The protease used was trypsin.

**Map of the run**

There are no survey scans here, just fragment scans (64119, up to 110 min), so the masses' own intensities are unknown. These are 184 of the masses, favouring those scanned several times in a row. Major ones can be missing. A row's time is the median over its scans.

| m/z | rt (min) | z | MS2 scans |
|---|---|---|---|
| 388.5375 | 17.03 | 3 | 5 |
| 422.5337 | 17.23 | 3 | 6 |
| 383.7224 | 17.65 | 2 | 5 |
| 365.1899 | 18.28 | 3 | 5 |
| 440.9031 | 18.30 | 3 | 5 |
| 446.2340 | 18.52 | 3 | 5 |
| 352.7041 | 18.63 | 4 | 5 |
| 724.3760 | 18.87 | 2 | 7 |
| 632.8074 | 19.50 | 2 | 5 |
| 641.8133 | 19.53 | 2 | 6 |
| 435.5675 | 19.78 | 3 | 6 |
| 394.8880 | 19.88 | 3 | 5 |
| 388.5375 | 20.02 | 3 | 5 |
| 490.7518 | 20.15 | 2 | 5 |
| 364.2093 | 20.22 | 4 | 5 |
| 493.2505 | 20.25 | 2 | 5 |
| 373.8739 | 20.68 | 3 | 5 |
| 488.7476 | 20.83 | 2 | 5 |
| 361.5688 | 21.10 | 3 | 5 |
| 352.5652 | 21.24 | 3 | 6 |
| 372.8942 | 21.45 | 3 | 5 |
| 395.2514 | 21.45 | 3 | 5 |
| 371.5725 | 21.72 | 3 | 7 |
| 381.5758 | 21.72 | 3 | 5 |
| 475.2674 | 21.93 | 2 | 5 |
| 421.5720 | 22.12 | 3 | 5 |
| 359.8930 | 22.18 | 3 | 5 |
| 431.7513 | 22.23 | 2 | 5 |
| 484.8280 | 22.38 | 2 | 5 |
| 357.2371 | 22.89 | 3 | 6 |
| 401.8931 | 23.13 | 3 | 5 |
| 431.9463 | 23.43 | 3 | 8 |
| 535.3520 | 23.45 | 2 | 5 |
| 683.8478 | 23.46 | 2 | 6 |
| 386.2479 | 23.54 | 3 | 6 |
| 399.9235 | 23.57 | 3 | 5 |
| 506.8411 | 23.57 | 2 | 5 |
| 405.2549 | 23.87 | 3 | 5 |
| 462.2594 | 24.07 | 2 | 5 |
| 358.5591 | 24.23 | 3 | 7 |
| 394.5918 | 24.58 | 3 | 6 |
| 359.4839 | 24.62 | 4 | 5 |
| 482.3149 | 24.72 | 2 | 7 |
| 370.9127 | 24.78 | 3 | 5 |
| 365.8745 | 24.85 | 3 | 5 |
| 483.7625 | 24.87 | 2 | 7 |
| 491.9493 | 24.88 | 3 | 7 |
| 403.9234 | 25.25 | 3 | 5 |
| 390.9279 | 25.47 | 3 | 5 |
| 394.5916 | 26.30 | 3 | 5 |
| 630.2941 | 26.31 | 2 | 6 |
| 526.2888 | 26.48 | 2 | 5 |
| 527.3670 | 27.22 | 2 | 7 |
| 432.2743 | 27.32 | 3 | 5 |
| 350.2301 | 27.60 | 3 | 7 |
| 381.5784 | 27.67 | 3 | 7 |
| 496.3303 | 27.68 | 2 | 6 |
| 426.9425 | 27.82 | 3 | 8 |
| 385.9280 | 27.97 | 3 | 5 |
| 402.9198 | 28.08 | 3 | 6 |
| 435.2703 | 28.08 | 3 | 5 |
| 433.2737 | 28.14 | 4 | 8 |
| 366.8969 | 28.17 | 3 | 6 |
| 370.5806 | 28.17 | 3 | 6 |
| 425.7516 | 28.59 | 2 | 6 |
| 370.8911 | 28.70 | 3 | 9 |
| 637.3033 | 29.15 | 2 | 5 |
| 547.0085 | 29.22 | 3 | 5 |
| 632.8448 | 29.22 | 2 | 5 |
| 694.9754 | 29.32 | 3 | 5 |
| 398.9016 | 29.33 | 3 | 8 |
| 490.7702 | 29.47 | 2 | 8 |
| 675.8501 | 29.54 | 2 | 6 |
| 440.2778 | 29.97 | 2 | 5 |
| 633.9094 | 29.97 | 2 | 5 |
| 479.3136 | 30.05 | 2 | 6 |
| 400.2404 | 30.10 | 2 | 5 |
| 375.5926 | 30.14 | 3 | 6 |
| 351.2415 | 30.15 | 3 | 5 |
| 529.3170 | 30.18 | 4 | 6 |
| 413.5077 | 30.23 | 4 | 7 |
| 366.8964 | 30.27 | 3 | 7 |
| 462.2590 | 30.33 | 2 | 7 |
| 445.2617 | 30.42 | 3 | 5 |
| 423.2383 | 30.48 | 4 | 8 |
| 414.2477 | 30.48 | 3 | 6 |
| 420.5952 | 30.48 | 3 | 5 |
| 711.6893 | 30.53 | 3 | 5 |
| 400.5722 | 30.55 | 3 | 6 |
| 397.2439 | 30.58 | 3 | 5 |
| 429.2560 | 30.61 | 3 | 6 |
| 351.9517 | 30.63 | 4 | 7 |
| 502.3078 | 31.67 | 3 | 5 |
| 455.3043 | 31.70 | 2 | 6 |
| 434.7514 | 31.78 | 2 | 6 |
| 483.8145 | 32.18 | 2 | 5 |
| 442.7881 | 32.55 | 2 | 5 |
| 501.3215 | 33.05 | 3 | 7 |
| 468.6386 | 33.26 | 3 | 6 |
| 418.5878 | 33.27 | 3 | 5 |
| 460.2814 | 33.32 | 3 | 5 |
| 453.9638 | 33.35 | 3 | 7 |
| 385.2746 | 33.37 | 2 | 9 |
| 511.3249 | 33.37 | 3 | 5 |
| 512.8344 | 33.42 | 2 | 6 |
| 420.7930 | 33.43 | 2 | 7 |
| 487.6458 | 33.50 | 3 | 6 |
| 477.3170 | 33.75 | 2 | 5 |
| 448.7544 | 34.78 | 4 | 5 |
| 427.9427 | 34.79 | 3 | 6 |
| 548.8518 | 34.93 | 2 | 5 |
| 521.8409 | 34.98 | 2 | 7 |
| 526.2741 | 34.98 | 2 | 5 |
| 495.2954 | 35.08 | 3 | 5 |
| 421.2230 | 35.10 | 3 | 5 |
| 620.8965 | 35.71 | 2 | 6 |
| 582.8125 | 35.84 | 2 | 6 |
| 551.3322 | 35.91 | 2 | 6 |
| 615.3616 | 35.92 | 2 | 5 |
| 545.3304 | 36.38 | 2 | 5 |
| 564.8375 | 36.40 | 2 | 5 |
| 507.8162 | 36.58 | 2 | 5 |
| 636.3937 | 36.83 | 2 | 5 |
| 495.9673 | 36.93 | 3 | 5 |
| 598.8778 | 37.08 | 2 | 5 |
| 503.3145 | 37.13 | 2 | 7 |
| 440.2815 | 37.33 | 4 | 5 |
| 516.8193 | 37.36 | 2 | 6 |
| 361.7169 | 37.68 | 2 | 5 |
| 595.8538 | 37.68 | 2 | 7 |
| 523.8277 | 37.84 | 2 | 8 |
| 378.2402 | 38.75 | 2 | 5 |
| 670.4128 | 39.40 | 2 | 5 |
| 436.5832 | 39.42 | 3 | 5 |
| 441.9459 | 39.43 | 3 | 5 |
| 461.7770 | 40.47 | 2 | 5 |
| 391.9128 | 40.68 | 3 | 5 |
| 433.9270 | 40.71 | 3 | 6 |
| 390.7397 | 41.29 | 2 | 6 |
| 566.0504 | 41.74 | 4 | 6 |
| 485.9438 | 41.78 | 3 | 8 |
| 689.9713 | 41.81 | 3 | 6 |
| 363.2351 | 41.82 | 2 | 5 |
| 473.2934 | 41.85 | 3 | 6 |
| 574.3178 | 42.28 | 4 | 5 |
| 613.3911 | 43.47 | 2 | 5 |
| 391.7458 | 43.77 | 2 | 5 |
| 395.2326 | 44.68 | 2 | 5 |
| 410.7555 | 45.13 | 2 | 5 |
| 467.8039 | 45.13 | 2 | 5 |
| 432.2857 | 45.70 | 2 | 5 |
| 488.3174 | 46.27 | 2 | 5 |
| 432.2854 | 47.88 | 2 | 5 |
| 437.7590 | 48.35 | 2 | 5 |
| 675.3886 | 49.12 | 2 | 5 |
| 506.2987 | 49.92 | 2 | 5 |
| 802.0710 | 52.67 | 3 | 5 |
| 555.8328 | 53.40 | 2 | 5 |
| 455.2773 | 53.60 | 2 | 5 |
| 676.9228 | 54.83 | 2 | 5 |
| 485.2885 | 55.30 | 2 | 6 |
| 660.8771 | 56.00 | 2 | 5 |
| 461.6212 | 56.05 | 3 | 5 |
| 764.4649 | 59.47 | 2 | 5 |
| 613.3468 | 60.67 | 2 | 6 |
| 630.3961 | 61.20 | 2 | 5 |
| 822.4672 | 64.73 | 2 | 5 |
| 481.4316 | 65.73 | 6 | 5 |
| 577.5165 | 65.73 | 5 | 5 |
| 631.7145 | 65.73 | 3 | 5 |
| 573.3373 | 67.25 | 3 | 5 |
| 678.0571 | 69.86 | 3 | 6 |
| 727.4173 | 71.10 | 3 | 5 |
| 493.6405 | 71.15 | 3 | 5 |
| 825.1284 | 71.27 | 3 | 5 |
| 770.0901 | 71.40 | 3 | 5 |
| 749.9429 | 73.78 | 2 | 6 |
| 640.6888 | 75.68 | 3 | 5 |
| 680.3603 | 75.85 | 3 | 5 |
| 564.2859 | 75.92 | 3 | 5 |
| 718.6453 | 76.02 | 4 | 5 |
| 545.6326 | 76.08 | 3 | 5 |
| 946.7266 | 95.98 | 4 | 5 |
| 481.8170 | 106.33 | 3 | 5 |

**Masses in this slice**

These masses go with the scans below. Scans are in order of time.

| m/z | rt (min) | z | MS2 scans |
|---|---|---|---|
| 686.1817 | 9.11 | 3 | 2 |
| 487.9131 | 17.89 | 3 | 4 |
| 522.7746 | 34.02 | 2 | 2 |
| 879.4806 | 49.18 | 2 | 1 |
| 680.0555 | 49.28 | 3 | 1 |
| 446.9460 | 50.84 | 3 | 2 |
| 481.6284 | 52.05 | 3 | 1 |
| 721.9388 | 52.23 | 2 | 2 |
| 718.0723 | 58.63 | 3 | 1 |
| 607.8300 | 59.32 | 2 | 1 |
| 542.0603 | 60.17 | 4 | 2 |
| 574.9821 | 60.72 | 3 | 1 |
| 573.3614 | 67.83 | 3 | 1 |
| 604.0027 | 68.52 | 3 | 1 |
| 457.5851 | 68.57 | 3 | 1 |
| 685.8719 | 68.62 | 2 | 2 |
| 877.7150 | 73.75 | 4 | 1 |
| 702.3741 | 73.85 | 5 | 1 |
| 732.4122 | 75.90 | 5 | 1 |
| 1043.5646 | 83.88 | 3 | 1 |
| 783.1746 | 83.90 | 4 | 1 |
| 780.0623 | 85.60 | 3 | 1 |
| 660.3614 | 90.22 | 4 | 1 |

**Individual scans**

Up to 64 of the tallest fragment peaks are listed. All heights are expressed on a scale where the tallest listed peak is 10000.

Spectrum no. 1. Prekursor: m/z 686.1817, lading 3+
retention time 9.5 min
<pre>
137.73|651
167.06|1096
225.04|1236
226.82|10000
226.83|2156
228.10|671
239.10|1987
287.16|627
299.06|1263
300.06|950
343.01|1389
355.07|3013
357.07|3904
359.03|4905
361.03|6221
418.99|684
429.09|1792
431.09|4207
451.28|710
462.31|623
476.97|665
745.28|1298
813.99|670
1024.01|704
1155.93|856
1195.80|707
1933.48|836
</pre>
Match: unassigned

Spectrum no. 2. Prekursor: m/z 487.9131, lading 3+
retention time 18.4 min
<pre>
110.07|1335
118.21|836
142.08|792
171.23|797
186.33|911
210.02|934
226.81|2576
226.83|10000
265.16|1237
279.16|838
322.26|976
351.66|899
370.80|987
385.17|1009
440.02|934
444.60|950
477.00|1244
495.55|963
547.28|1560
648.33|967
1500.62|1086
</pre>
Match: no confident match

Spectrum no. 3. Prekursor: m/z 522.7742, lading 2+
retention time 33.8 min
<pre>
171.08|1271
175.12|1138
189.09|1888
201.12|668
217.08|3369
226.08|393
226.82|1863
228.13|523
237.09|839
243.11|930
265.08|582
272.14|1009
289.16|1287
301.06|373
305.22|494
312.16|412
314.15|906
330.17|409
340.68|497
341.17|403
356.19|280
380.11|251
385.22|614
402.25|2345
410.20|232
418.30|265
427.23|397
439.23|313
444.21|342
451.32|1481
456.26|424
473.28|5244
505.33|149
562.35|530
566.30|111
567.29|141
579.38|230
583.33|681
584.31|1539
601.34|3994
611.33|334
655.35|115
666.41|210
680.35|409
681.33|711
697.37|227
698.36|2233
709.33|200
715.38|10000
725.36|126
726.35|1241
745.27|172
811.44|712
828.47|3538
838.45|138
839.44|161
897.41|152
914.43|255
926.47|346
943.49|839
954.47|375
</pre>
Match: unidentified

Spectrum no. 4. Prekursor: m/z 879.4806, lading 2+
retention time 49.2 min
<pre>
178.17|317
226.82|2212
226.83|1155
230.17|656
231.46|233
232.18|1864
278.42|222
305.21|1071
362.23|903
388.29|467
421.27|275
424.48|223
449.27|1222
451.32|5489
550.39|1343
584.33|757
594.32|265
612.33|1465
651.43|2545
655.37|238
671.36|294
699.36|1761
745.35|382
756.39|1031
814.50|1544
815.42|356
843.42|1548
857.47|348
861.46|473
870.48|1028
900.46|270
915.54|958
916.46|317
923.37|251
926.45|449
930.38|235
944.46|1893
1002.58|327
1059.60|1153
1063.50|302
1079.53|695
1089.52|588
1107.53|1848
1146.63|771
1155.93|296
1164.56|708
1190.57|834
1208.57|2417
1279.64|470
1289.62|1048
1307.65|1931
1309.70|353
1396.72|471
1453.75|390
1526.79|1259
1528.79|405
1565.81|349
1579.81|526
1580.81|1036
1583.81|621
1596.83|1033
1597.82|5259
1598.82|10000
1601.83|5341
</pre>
Match: (tmtpro)-GSYSGSTYTVK(tmtpro)
Match probability: 99%
Peaks accounted for:
305.21 → intact tag
362.23 → b1
421.27 → a2
449.27 → b2
451.32 → y1
550.39 → y2
584.33 → a3
594.32 → b3-H2O
612.33 → b3
651.43 → y3
671.36 → a4
699.36 → b4
756.39 → b5
814.50 → y4
815.42 → a6
843.42 → b6
870.48 → precursor-H2O++
915.54 → y5
916.46 → a7
926.45 → b7-H2O
944.46 → b7
1002.58 → y6
1059.60 → y7
1079.53 → a8
1089.52 → b8-H2O
1107.53 → b8
1146.63 → y8
1190.57 → b9-H2O
1208.57 → b9
1279.64 → a10
1289.62 → b10-H2O
1307.65 → b10
1309.70 → y9
1396.72 → y10

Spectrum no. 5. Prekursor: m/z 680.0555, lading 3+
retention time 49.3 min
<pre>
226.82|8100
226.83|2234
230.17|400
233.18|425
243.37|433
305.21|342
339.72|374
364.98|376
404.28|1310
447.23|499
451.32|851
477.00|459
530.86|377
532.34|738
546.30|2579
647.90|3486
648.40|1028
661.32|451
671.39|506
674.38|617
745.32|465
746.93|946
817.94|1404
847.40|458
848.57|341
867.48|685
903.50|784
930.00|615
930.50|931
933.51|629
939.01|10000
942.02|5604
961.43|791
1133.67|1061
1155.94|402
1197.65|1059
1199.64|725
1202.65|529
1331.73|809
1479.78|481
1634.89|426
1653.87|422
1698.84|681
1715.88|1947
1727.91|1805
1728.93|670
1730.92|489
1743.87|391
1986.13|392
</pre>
Match: (tmtpro)-VGAIK(tmtpro)NGEDVTGNR
Match probability: 99%
Peaks accounted for:
305.21 → intact tag
404.28 → b1
447.23 → y4
532.34 → b3
546.30 → y5
661.32 → y6
674.38 → precursor-NH3+++
746.93 → b9++
817.94 → y13++
847.40 → y8
961.43 → y9
1634.89 → y13

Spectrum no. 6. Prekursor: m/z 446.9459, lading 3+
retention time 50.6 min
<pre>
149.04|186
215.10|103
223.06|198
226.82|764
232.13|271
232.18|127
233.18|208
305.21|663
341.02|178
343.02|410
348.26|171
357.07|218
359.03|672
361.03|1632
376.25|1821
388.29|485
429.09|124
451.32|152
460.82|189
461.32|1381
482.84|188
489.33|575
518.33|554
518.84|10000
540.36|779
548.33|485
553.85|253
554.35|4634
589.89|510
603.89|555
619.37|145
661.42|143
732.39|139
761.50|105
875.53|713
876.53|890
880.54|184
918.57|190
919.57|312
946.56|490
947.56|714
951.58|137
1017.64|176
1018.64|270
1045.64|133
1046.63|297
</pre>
Match: (tmtpro)-ALK(tmtpro)DAVN
Match probability: 99%
Peaks accounted for:
215.10 → y2-NH3
232.13 → y2
305.21 → intact tag
348.26 → a1
376.25 → b1
461.32 → b3++
489.33 → b2
518.84 → b4++
548.33 → K(tmtpro)D internal
554.35 → b5++
603.89 → b6++
619.37 → K(tmtpro)DA internal
661.42 → LK(tmtpro)D internal

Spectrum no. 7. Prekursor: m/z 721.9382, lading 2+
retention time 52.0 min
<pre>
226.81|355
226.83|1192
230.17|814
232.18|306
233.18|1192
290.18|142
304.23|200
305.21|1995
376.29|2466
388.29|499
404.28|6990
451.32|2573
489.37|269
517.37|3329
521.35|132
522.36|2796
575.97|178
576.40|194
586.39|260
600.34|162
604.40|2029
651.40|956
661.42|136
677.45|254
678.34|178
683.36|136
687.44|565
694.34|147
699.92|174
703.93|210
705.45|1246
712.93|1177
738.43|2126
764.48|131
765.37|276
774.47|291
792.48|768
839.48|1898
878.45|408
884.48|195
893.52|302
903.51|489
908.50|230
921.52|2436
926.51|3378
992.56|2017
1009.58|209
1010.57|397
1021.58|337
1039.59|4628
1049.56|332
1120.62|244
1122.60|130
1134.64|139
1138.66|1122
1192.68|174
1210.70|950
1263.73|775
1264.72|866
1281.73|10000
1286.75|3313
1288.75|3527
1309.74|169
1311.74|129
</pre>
Match: (tmtpro)-VLSTSEAK(tmtpro)
Match probability: 99%
Peaks accounted for:
305.21 → intact tag
376.29 → a1
404.28 → b1
451.32 → y1
489.37 → a2
517.37 → b2
522.36 → y2
576.40 → a3
586.39 → b3-H2O
604.40 → b3
651.40 → y3
677.45 → a4
687.44 → b4-H2O
705.45 → b4
712.93 → precursor-H2O++
738.43 → y4
764.48 → a5
774.47 → b5-H2O
792.48 → b5
839.48 → y5
893.52 → a6
903.51 → b6-H2O
908.50 → y6-H2O
921.52 → b6
926.51 → y6
992.56 → b7
1021.58 → y7-H2O
1039.59 → y7

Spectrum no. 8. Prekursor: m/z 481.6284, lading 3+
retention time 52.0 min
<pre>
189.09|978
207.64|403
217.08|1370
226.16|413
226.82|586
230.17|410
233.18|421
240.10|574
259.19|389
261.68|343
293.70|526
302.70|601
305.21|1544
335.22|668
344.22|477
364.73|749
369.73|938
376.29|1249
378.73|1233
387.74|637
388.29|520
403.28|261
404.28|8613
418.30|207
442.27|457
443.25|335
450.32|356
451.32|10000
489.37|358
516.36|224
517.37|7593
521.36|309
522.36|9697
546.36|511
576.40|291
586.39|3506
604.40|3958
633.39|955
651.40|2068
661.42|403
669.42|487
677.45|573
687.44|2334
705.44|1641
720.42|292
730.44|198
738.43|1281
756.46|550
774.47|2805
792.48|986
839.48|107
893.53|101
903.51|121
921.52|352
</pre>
Same neutral mass as scan 7, in a different charge state and at about the same time. The peaks in common include that scan's b4, b5, b6, y1, y2, y3, y4 and y5.
Match: (tmtpro)-VLSTSEAK(tmtpro)
Match probability: 99%
Peaks accounted for:
189.09 → ST internal
217.08 → SE internal
226.16 → y1++
261.68 → y2++
305.21 → intact tag
376.29 → a1
404.28 → b1
451.32 → y1
489.37 → a2
517.37 → b2
522.36 → y2
576.40 → a3
586.39 → b3-H2O
604.40 → b3
633.39 → y3-H2O
651.40 → y3
677.45 → a4
687.44 → b4-H2O
705.44 → b4
720.42 → y4-H2O
738.43 → y4
774.47 → b5-H2O
792.48 → b5
839.48 → y5
893.53 → a6
903.51 → b6-H2O
921.52 → b6

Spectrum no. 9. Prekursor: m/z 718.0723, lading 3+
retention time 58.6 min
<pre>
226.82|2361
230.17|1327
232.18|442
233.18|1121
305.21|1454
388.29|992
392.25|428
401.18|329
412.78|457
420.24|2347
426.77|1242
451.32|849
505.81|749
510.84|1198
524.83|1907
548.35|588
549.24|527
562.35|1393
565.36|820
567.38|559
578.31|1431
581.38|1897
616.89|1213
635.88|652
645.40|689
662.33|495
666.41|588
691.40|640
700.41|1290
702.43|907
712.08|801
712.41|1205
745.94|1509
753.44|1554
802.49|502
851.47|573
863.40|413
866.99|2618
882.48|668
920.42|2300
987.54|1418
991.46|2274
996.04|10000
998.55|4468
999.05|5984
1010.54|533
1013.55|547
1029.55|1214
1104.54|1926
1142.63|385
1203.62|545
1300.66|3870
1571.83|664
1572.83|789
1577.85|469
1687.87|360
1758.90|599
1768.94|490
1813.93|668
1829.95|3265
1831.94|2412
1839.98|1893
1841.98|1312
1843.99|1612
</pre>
Match: (tmtpro)-DK(tmtpro)PVLAGNSIMQDR
Match probability: 99%
Peaks accounted for:
305.21 → intact tag
392.25 → a1
401.18 → y3-NH3
420.24 → b1
426.77 → b2++
524.83 → b4++
549.24 → y4
581.38 → b5++
616.89 → b6++
645.40 → b7++
662.33 → y5
702.43 → b8++
745.94 → b9++
802.49 → b10++
863.40 → y7
866.99 → y13++
920.42 → y8
991.46 → y9
1104.54 → y10
1203.62 → y11
1300.66 → y12
Looks chimeric with: (tmtpro)-SADK(tmtpro)IFESTNK(tmtpro)/3 at m/z 718.09, with y1 451.32, y2 565.36, b3 578.31, y3 666.41, y4 753.44, y5 882.48, y6 1029.55, y7 1142.63

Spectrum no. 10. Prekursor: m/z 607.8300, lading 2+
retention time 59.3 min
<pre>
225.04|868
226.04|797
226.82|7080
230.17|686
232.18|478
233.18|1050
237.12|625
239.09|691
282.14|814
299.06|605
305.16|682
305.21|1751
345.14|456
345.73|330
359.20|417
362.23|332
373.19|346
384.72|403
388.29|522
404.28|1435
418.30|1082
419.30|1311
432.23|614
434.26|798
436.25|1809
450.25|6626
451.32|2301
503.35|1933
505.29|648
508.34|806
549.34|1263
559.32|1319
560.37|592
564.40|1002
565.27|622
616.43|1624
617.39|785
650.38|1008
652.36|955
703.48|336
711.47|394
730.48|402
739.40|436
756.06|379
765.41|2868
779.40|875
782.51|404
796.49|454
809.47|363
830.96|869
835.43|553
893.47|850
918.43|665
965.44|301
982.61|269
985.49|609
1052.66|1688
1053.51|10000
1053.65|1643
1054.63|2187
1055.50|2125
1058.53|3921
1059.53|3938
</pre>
Match: (tmtpro)-MITDQFR
Match probability: 98%
Peaks accounted for:
305.16 → y2-NH3
305.21 → intact tag
432.23 → y3-H2O
436.25 → b1
450.25 → y3
549.34 → b2
565.27 → y4
650.38 → b3
765.41 → b4
779.40 → y6
893.47 → b5

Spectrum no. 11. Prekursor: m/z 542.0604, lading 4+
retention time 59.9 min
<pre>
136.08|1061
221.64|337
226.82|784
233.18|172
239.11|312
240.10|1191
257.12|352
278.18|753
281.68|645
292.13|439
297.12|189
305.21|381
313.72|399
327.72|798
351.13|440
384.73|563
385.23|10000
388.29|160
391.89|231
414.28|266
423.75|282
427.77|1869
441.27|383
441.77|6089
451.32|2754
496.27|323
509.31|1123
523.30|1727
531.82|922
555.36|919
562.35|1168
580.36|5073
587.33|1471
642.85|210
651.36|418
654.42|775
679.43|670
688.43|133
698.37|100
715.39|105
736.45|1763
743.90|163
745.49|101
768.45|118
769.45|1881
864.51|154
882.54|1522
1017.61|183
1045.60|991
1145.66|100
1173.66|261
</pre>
Match: (tmtpro)-HLVDLYQQQGVEK(tmtpro)
Match probability: 99%
Peaks accounted for:
136.08 → immonium Y
221.64 → b1++
257.12 → QQ internal
278.18 → b2++
281.68 → y2-H2O++
292.13 → YQ internal
305.21 → intact tag
327.72 → b3++
385.23 → b4++
414.28 → a1
423.75 → y5-H2O++
441.27 → LVDL internal
441.77 → b5++
451.32 → y1
523.30 → b6++
555.36 → b2
562.35 → y2-H2O
580.36 → y2
587.33 → b7++
642.85 → b8-NH3++
651.36 → b8++
654.42 → b3
679.43 → y3
715.39 → b9++
736.45 → y4
743.90 → b10++
769.45 → b4
864.51 → y5
882.54 → b5
1017.61 → a6
1045.60 → b6
1145.66 → a7
1173.66 → b7

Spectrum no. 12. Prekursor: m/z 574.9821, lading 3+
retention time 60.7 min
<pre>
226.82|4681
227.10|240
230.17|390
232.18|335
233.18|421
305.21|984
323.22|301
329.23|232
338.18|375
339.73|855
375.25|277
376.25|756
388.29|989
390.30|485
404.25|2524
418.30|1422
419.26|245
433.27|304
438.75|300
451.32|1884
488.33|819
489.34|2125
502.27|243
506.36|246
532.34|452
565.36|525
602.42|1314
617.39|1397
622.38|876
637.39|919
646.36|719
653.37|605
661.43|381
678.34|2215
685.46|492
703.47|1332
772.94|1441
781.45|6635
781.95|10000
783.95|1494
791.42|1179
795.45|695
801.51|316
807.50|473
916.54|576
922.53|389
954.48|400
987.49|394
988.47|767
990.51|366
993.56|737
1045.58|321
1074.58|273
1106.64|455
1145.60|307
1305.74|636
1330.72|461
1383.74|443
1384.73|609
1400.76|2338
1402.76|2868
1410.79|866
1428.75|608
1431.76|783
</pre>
Match: (tmtpro)-NSGDLYFGNK(tmtpro)
Match probability: 90%
Peaks accounted for:
305.21 → intact tag
419.26 → b1
451.32 → y1
565.36 → y2
622.38 → y3
678.34 → b4
791.42 → b5
954.48 → b6
Looks chimeric with: (tmtpro)-LAQLADEAK(tmtpro)R/3 at m/z 575.02, with b2 489.34, b3 617.39, b5 801.51, y4 807.50, b6 916.54, y5 922.53, y6 993.56, b7 1045.58, y9 1305.74

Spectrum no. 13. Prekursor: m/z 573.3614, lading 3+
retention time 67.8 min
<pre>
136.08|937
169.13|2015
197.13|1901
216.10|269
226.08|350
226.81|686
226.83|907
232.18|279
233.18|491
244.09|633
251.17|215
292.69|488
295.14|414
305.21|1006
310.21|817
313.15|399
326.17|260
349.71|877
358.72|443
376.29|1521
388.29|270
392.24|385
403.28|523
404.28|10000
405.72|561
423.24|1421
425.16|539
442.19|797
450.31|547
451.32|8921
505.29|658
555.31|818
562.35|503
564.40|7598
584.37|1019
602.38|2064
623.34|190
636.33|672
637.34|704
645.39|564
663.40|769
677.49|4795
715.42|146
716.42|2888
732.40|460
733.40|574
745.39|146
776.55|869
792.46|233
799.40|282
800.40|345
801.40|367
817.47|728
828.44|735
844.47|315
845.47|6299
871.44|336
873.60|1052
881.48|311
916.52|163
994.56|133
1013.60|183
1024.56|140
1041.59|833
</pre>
Match: (tmtpro)-VPTNEPVIIK(tmtpro)
Match probability: 99%
Peaks accounted for:
169.13 → PV-CO internal
197.13 → PV internal
216.10 → TN internal
226.08 → NE-H2O internal
244.09 → NE internal
295.14 → PTN-H2O internal
305.21 → intact tag
310.21 → PVI internal
313.15 → PTN internal
326.17 → EPV internal
376.29 → a1
404.28 → b1
442.19 → PTNE internal
451.32 → y1
564.40 → y2
584.37 → b3-H2O
602.38 → b3
677.49 → y3
716.42 → b4
776.55 → y4
817.47 → a5
828.44 → b5-NH3
845.47 → b5
873.60 → y5
1013.60 → a7
1024.56 → b7-NH3
1041.59 → b7
Looks chimeric with: (tmtpro)-EAMYALTQQSLR/3 at m/z 572.31, with b2 505.29, b3 636.33, y6 732.40, b4 799.40, y8 916.52

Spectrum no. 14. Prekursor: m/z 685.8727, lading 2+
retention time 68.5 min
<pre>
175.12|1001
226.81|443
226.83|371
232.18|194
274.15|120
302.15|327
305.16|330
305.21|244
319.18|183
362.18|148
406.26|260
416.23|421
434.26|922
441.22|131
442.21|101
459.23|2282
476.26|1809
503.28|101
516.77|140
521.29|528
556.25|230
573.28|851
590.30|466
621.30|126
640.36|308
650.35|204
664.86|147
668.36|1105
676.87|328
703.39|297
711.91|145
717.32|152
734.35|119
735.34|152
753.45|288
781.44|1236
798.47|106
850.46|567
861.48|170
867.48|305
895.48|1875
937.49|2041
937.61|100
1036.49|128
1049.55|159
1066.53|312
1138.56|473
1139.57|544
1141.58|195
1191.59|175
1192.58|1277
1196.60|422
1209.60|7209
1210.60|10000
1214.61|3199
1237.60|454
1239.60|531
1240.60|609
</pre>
Match: (tmtpro)-ESFLNPGFR
Match probability: 99%
Peaks accounted for:
175.12 → y1
302.15 → PGF internal
305.16 → y2-NH3
305.21 → intact tag
362.18 → y3-NH3
406.26 → a1
434.26 → b1
459.23 → y4-NH3
476.26 → y4
503.28 → b2-H2O
521.29 → b2
573.28 → y5-NH3
590.30 → y5
640.36 → a3
650.35 → b3-H2O
668.36 → b3
676.87 → precursor-H2O++
703.39 → y6
753.45 → a4
781.44 → b4
850.46 → y7
867.48 → a5
895.48 → b5
937.49 → y8
1049.55 → b7

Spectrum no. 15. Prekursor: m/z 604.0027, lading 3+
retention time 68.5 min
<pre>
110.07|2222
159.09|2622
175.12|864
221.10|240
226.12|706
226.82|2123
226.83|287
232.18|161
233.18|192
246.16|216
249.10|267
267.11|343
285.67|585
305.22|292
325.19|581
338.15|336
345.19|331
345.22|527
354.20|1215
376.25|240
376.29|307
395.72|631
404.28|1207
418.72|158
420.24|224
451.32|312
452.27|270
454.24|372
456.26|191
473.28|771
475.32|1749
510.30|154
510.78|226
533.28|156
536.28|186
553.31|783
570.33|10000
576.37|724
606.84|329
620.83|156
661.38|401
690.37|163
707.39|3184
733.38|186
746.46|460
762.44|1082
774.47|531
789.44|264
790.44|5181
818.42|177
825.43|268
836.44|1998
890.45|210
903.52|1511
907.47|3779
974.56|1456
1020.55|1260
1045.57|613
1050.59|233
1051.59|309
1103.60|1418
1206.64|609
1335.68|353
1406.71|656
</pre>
Match: (tmtpro)-VAEWLAEHPQVAR
Match probability: 99%
Peaks accounted for:
110.07 → immonium H
159.09 → immonium W
175.12 → y1
226.12 → PQ internal
246.16 → y2
249.10 → EH-H2O internal
267.11 → EH internal
285.67 → y5++
305.22 → intact tag
325.19 → PQV internal
338.15 → AEH internal
345.22 → y3
354.20 → y6++
376.29 → a1
404.28 → b1
418.72 → y7++
454.24 → y8++
456.26 → y4-NH3
473.28 → y4
475.32 → b2
510.78 → y9++
553.31 → y5-NH3
570.33 → y5
576.37 → a3
620.83 → b8++
690.37 → y6-NH3
707.39 → y6
733.38 → b10++
762.44 → a4
790.44 → b4
818.42 → y7-H2O
836.44 → y7
890.45 → y8-NH3
903.52 → b5
907.47 → y8
974.56 → b6
1020.55 → y9
1103.60 → b7
1206.64 → y10
1335.68 → y11
1406.71 → y12

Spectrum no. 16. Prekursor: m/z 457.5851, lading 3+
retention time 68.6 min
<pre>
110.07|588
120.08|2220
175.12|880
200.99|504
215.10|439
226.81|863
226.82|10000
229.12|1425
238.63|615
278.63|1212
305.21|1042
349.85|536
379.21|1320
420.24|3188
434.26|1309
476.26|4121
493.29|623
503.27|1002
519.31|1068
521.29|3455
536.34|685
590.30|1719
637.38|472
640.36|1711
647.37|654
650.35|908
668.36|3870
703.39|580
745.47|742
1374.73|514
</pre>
The same neutral mass as scan 14, at another charge and at about the same time. Recurring here: that scan's b1, b2, b3, y1, y4, y5 and y6.
Match: (tmtpro)-ESFLNPGFR
Match probability: 99%
Peaks accounted for:
120.08 → immonium F
175.12 → y1
238.63 → y4++
305.21 → intact tag
379.21 → y3
434.26 → b1
476.26 → y4
493.29 → a2
503.27 → b2-H2O
521.29 → b2
590.30 → y5
640.36 → a3
650.35 → b3-H2O
668.36 → b3
703.39 → y6

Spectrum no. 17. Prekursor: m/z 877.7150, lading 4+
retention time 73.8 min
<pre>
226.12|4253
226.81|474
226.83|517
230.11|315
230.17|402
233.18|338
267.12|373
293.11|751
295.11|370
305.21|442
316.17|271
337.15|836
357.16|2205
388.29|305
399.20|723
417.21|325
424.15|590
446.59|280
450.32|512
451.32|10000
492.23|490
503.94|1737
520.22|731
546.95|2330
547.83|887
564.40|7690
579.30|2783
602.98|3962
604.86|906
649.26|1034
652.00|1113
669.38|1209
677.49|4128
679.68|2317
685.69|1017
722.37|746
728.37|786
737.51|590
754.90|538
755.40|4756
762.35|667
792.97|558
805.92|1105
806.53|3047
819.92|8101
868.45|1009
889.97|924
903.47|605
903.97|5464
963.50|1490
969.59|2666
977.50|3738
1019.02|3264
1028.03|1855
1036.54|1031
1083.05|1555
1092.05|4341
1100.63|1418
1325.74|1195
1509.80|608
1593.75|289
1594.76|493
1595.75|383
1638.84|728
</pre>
Match: (tmtpro)-K(tmtpro)YGHNEGDEPAFTQPQMYELIK(tmtpro)
Match probability: 99%
Peaks accounted for:
226.12 → QP internal
230.11 → TQ internal
267.12 → MY-CO internal
293.11 → YE internal
295.11 → MY internal
305.21 → intact tag
316.17 → PAF internal
357.16 → PQM internal
417.21 → PAFT internal
424.15 → MYE internal
446.59 → b6+++
451.32 → y1
503.94 → b8+++
520.22 → PQMY internal
546.95 → b9+++
547.83 → b4++
564.40 → y2
579.30 → b10+++
602.98 → b11+++
604.86 → b5++
649.26 → PQMYE internal
652.00 → b12+++
669.38 → b6++
677.49 → y3
685.69 → b13+++
728.37 → b14+++
737.51 → b1
755.40 → b8++
762.35 → PQMYEL internal
806.53 → y4
819.92 → b9++
868.45 → b10++
903.97 → b11++
969.59 → y5
977.50 → b12++
1019.02 → b13-H2O++
1028.03 → b13++
1083.05 → b14-H2O++
1092.05 → b14++
1100.63 → y6
1325.74 → y8
1509.80 → b8
1638.84 → b9

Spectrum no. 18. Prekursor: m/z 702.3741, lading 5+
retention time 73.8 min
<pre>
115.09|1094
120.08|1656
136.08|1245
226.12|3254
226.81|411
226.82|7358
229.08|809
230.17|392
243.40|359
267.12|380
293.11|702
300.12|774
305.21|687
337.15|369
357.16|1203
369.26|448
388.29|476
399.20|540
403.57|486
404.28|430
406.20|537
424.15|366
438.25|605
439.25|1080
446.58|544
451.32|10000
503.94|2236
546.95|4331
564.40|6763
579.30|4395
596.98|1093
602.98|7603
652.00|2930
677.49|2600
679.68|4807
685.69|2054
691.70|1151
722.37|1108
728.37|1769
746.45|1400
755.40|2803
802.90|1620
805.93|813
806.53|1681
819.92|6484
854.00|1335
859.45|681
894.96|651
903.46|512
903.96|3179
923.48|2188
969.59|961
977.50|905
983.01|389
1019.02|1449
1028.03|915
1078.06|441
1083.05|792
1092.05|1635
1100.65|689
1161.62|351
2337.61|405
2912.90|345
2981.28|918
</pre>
Same neutral mass as scan 17, in a different charge state and at about the same time. Shared peaks include scan 17's b13+++, b14++, b14+++, y1, y2, y3, y4 and y5.
Match: (tmtpro)-K(tmtpro)YGHNEGDEPAFTQPQMYELIK(tmtpro)
Match probability: 99%
Peaks accounted for:
120.08 → immonium F
136.08 → immonium Y
226.12 → QP internal
293.11 → YE internal
305.21 → intact tag
357.16 → PQM internal
369.26 → b1++
403.57 → b5+++
406.20 → YEL internal
424.15 → MYE internal
446.58 → b6+++
451.32 → y1
503.94 → b8+++
546.95 → b9+++
564.40 → y2
579.30 → b10+++
602.98 → b11+++
652.00 → b12+++
677.49 → y3
685.69 → b13+++
728.37 → b14+++
755.40 → b8++
806.53 → y4
819.92 → b9++
859.45 → b10-H2O++
894.96 → b11-H2O++
903.96 → b11++
969.59 → y5
977.50 → b12++
1019.02 → b13-H2O++
1028.03 → b13++
1083.05 → b14-H2O++
1092.05 → b14++

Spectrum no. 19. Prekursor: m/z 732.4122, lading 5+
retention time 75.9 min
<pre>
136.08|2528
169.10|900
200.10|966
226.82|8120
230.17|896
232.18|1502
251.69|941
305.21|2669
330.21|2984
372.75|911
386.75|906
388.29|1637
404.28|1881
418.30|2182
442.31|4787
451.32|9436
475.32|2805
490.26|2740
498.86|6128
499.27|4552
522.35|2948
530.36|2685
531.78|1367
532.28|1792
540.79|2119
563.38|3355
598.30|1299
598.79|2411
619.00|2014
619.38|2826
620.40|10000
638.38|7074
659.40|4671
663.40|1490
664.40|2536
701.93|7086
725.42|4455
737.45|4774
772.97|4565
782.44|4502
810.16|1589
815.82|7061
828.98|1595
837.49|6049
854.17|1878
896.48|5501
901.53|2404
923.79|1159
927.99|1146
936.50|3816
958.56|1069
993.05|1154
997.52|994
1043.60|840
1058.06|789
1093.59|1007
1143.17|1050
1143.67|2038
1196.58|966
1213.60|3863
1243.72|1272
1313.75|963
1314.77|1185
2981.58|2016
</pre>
Match: (tmtpro)-LGYSGNTTDPK(tmtpro)EIEAAYNELK(tmtpro)K(tmtpro)
Match probability: 99%
Peaks accounted for:
136.08 → immonium Y
305.21 → intact tag
418.30 → b1
442.31 → y2++
451.32 → y1
475.32 → b2
498.86 → y3++
530.36 → PK(tmtpro) internal
563.38 → y4++
620.40 → y5++
638.38 → b3
659.40 → PK(tmtpro)E internal
701.93 → y6++
725.42 → b4
737.45 → y7++
772.97 → y8++
782.44 → b5
815.82 → y13+++
828.98 → y9-NH3++
837.49 → y9++
854.17 → y14+++
896.48 → b6
901.53 → PK(tmtpro)EIE internal
927.99 → b12-NH3++
936.50 → b12++
958.56 → y11++
993.05 → b13++
997.52 → b7
1196.58 → b9-NH3
1213.60 → b9

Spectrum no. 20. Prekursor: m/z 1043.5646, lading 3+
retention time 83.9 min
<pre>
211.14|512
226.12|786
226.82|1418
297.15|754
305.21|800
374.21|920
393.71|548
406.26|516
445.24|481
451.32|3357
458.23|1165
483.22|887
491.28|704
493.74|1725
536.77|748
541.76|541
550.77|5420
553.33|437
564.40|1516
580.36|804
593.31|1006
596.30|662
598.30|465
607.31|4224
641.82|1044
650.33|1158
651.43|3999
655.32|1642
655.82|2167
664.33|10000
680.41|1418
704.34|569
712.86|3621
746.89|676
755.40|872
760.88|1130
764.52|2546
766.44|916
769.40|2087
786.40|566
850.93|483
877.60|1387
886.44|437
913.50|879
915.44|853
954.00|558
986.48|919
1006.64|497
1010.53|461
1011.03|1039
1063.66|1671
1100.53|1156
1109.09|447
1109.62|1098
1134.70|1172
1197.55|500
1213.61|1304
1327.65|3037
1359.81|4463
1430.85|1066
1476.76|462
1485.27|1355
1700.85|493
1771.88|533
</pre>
Match: (tmtpro)-TFSPESEDYLK(tmtpro)NPVFWEK(tmtpro)
Match probability: 90%
Peaks accounted for:
305.21 → intact tag
406.26 → b1
451.32 → y1
553.33 → b2
580.36 → y2
766.44 → y3
913.50 → y4
1010.53 → b12++
1011.03 → b12++ isotope
1109.62 → y6
1197.55 → b8

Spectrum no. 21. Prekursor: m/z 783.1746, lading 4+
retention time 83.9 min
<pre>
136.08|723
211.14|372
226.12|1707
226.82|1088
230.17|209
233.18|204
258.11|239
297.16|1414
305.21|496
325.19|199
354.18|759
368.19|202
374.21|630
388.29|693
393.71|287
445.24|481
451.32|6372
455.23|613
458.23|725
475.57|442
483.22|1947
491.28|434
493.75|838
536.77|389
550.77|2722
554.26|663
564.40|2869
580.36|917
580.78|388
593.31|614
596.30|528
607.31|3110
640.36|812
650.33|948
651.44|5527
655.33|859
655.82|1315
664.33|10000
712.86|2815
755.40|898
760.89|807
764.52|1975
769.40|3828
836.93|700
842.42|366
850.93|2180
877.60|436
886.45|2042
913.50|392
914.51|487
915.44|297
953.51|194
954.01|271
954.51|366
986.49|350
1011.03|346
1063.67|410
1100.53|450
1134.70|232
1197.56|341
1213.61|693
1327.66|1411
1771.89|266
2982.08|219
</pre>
Match: (tmtpro)-TFSPESEDYLK(tmtpro)NPVFWEK(tmtpro) selected as M+1
Match probability: 85%
Peaks accounted for:
136.08 → immonium Y
305.21 → intact tag
451.32 → y1
580.36 → y2
640.36 → b3
913.50 → y4
914.51 → y4 isotope
1197.56 → b8

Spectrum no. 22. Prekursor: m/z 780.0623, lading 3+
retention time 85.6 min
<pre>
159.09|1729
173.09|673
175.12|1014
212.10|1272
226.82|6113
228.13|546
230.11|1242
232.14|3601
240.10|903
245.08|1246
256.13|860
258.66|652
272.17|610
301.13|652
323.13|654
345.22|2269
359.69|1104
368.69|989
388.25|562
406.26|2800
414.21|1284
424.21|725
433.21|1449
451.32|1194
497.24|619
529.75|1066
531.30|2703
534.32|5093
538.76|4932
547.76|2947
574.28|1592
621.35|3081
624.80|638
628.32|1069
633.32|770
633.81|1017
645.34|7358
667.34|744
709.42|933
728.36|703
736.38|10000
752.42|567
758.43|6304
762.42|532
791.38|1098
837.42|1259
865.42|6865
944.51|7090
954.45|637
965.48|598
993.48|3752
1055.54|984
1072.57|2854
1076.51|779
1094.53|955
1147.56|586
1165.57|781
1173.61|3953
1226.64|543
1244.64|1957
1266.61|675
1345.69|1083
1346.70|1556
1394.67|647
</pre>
Match: (tmtpro)-TQSDEQTATQWINWLGR
Match probability: 99%
Peaks accounted for:
159.09 → immonium W
173.09 → TA internal
175.12 → y1
212.10 → QT-H2O internal
228.13 → IN internal
230.11 → QT internal
232.14 → y2
245.08 → DE internal
301.13 → NW internal
345.22 → y3
406.26 → b1
414.21 → WIN internal
531.30 → y4
534.32 → b2
621.35 → b3
628.32 → y5-NH3
645.34 → y5
736.38 → b4
758.43 → y6
837.42 → a5
865.42 → b5
944.51 → y7
965.48 → a6
993.48 → b6
1055.54 → y8-NH3
1072.57 → y8
1076.51 → b7-H2O
1094.53 → b7
1147.56 → b8-H2O
1165.57 → b8
1173.61 → y9
1226.64 → y10-H2O
1244.64 → y10
1266.61 → b9
1345.69 → y11
1346.70 → y11 isotope
1394.67 → b10

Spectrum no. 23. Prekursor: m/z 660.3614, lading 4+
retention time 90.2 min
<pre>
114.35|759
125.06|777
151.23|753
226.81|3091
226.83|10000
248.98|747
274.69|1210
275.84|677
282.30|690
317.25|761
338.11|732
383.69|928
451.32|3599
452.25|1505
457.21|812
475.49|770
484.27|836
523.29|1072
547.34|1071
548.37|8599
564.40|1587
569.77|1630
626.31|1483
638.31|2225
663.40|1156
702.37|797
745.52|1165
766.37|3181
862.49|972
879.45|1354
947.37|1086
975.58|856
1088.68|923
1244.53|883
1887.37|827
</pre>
Match: (tmtpro)-M(ox)ADQISDGILDAILAQDPK(tmtpro)
Match probability: 99%
Peaks accounted for:
274.69 → y2++
451.32 → y1
452.25 → b1
523.29 → b2
548.37 → y2
638.31 → b3
663.40 → y3
702.37 → b4-CH4SO
766.37 → b4
862.49 → y5
879.45 → b5
975.58 → y6

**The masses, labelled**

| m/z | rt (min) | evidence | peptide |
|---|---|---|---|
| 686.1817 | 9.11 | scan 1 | no label |
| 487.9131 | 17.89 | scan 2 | no label |
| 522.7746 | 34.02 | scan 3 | no label |
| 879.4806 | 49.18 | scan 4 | (tmtpro)-GSYSGSTYTVK(tmtpro) |
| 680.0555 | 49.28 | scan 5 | (tmtpro)-VGAIK(tmtpro)NGEDVTGNR |
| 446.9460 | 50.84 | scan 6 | (tmtpro)-ALK(tmtpro)DAVN |
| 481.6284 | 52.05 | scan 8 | (tmtpro)-VLSTSEAK(tmtpro) |
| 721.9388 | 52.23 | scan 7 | (tmtpro)-VLSTSEAK(tmtpro) |
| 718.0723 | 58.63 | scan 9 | (tmtpro)-DK(tmtpro)PVLAGNSIMQDR |
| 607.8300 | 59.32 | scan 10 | (tmtpro)-MITDQFR |
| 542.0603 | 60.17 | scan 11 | (tmtpro)-HLVDLYQQQGVEK(tmtpro) |
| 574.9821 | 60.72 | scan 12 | (tmtpro)-NSGDLYFGNK(tmtpro) |
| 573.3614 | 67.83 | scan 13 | (tmtpro)-VPTNEPVIIK(tmtpro) |
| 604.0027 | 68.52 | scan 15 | (tmtpro)-VAEWLAEHPQVAR |
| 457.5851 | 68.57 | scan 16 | (tmtpro)-ESFLNPGFR |
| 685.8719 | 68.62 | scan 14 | (tmtpro)-ESFLNPGFR |
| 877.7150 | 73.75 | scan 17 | (tmtpro)-K(tmtpro)YGHNEGDEPAFTQPQMYELIK(tmtpro) |
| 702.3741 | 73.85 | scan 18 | (tmtpro)-K(tmtpro)YGHNEGDEPAFTQPQMYELIK(tmtpro) |
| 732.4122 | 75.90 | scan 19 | (tmtpro)-LGYSGNTTDPK(tmtpro)EIEAAYNELK(tmtpro)K(tmtpro) |
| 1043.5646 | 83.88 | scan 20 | (tmtpro)-TFSPESEDYLK(tmtpro)NPVFWEK(tmtpro) |
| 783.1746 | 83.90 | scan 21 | (tmtpro)-TFSPESEDYLK(tmtpro)NPVFWEK(tmtpro) selected as M+1 |
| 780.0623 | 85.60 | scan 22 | (tmtpro)-TQSDEQTATQWINWLGR |
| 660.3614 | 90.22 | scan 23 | (tmtpro)-M(ox)ADQISDGILDAILAQDPK(tmtpro) |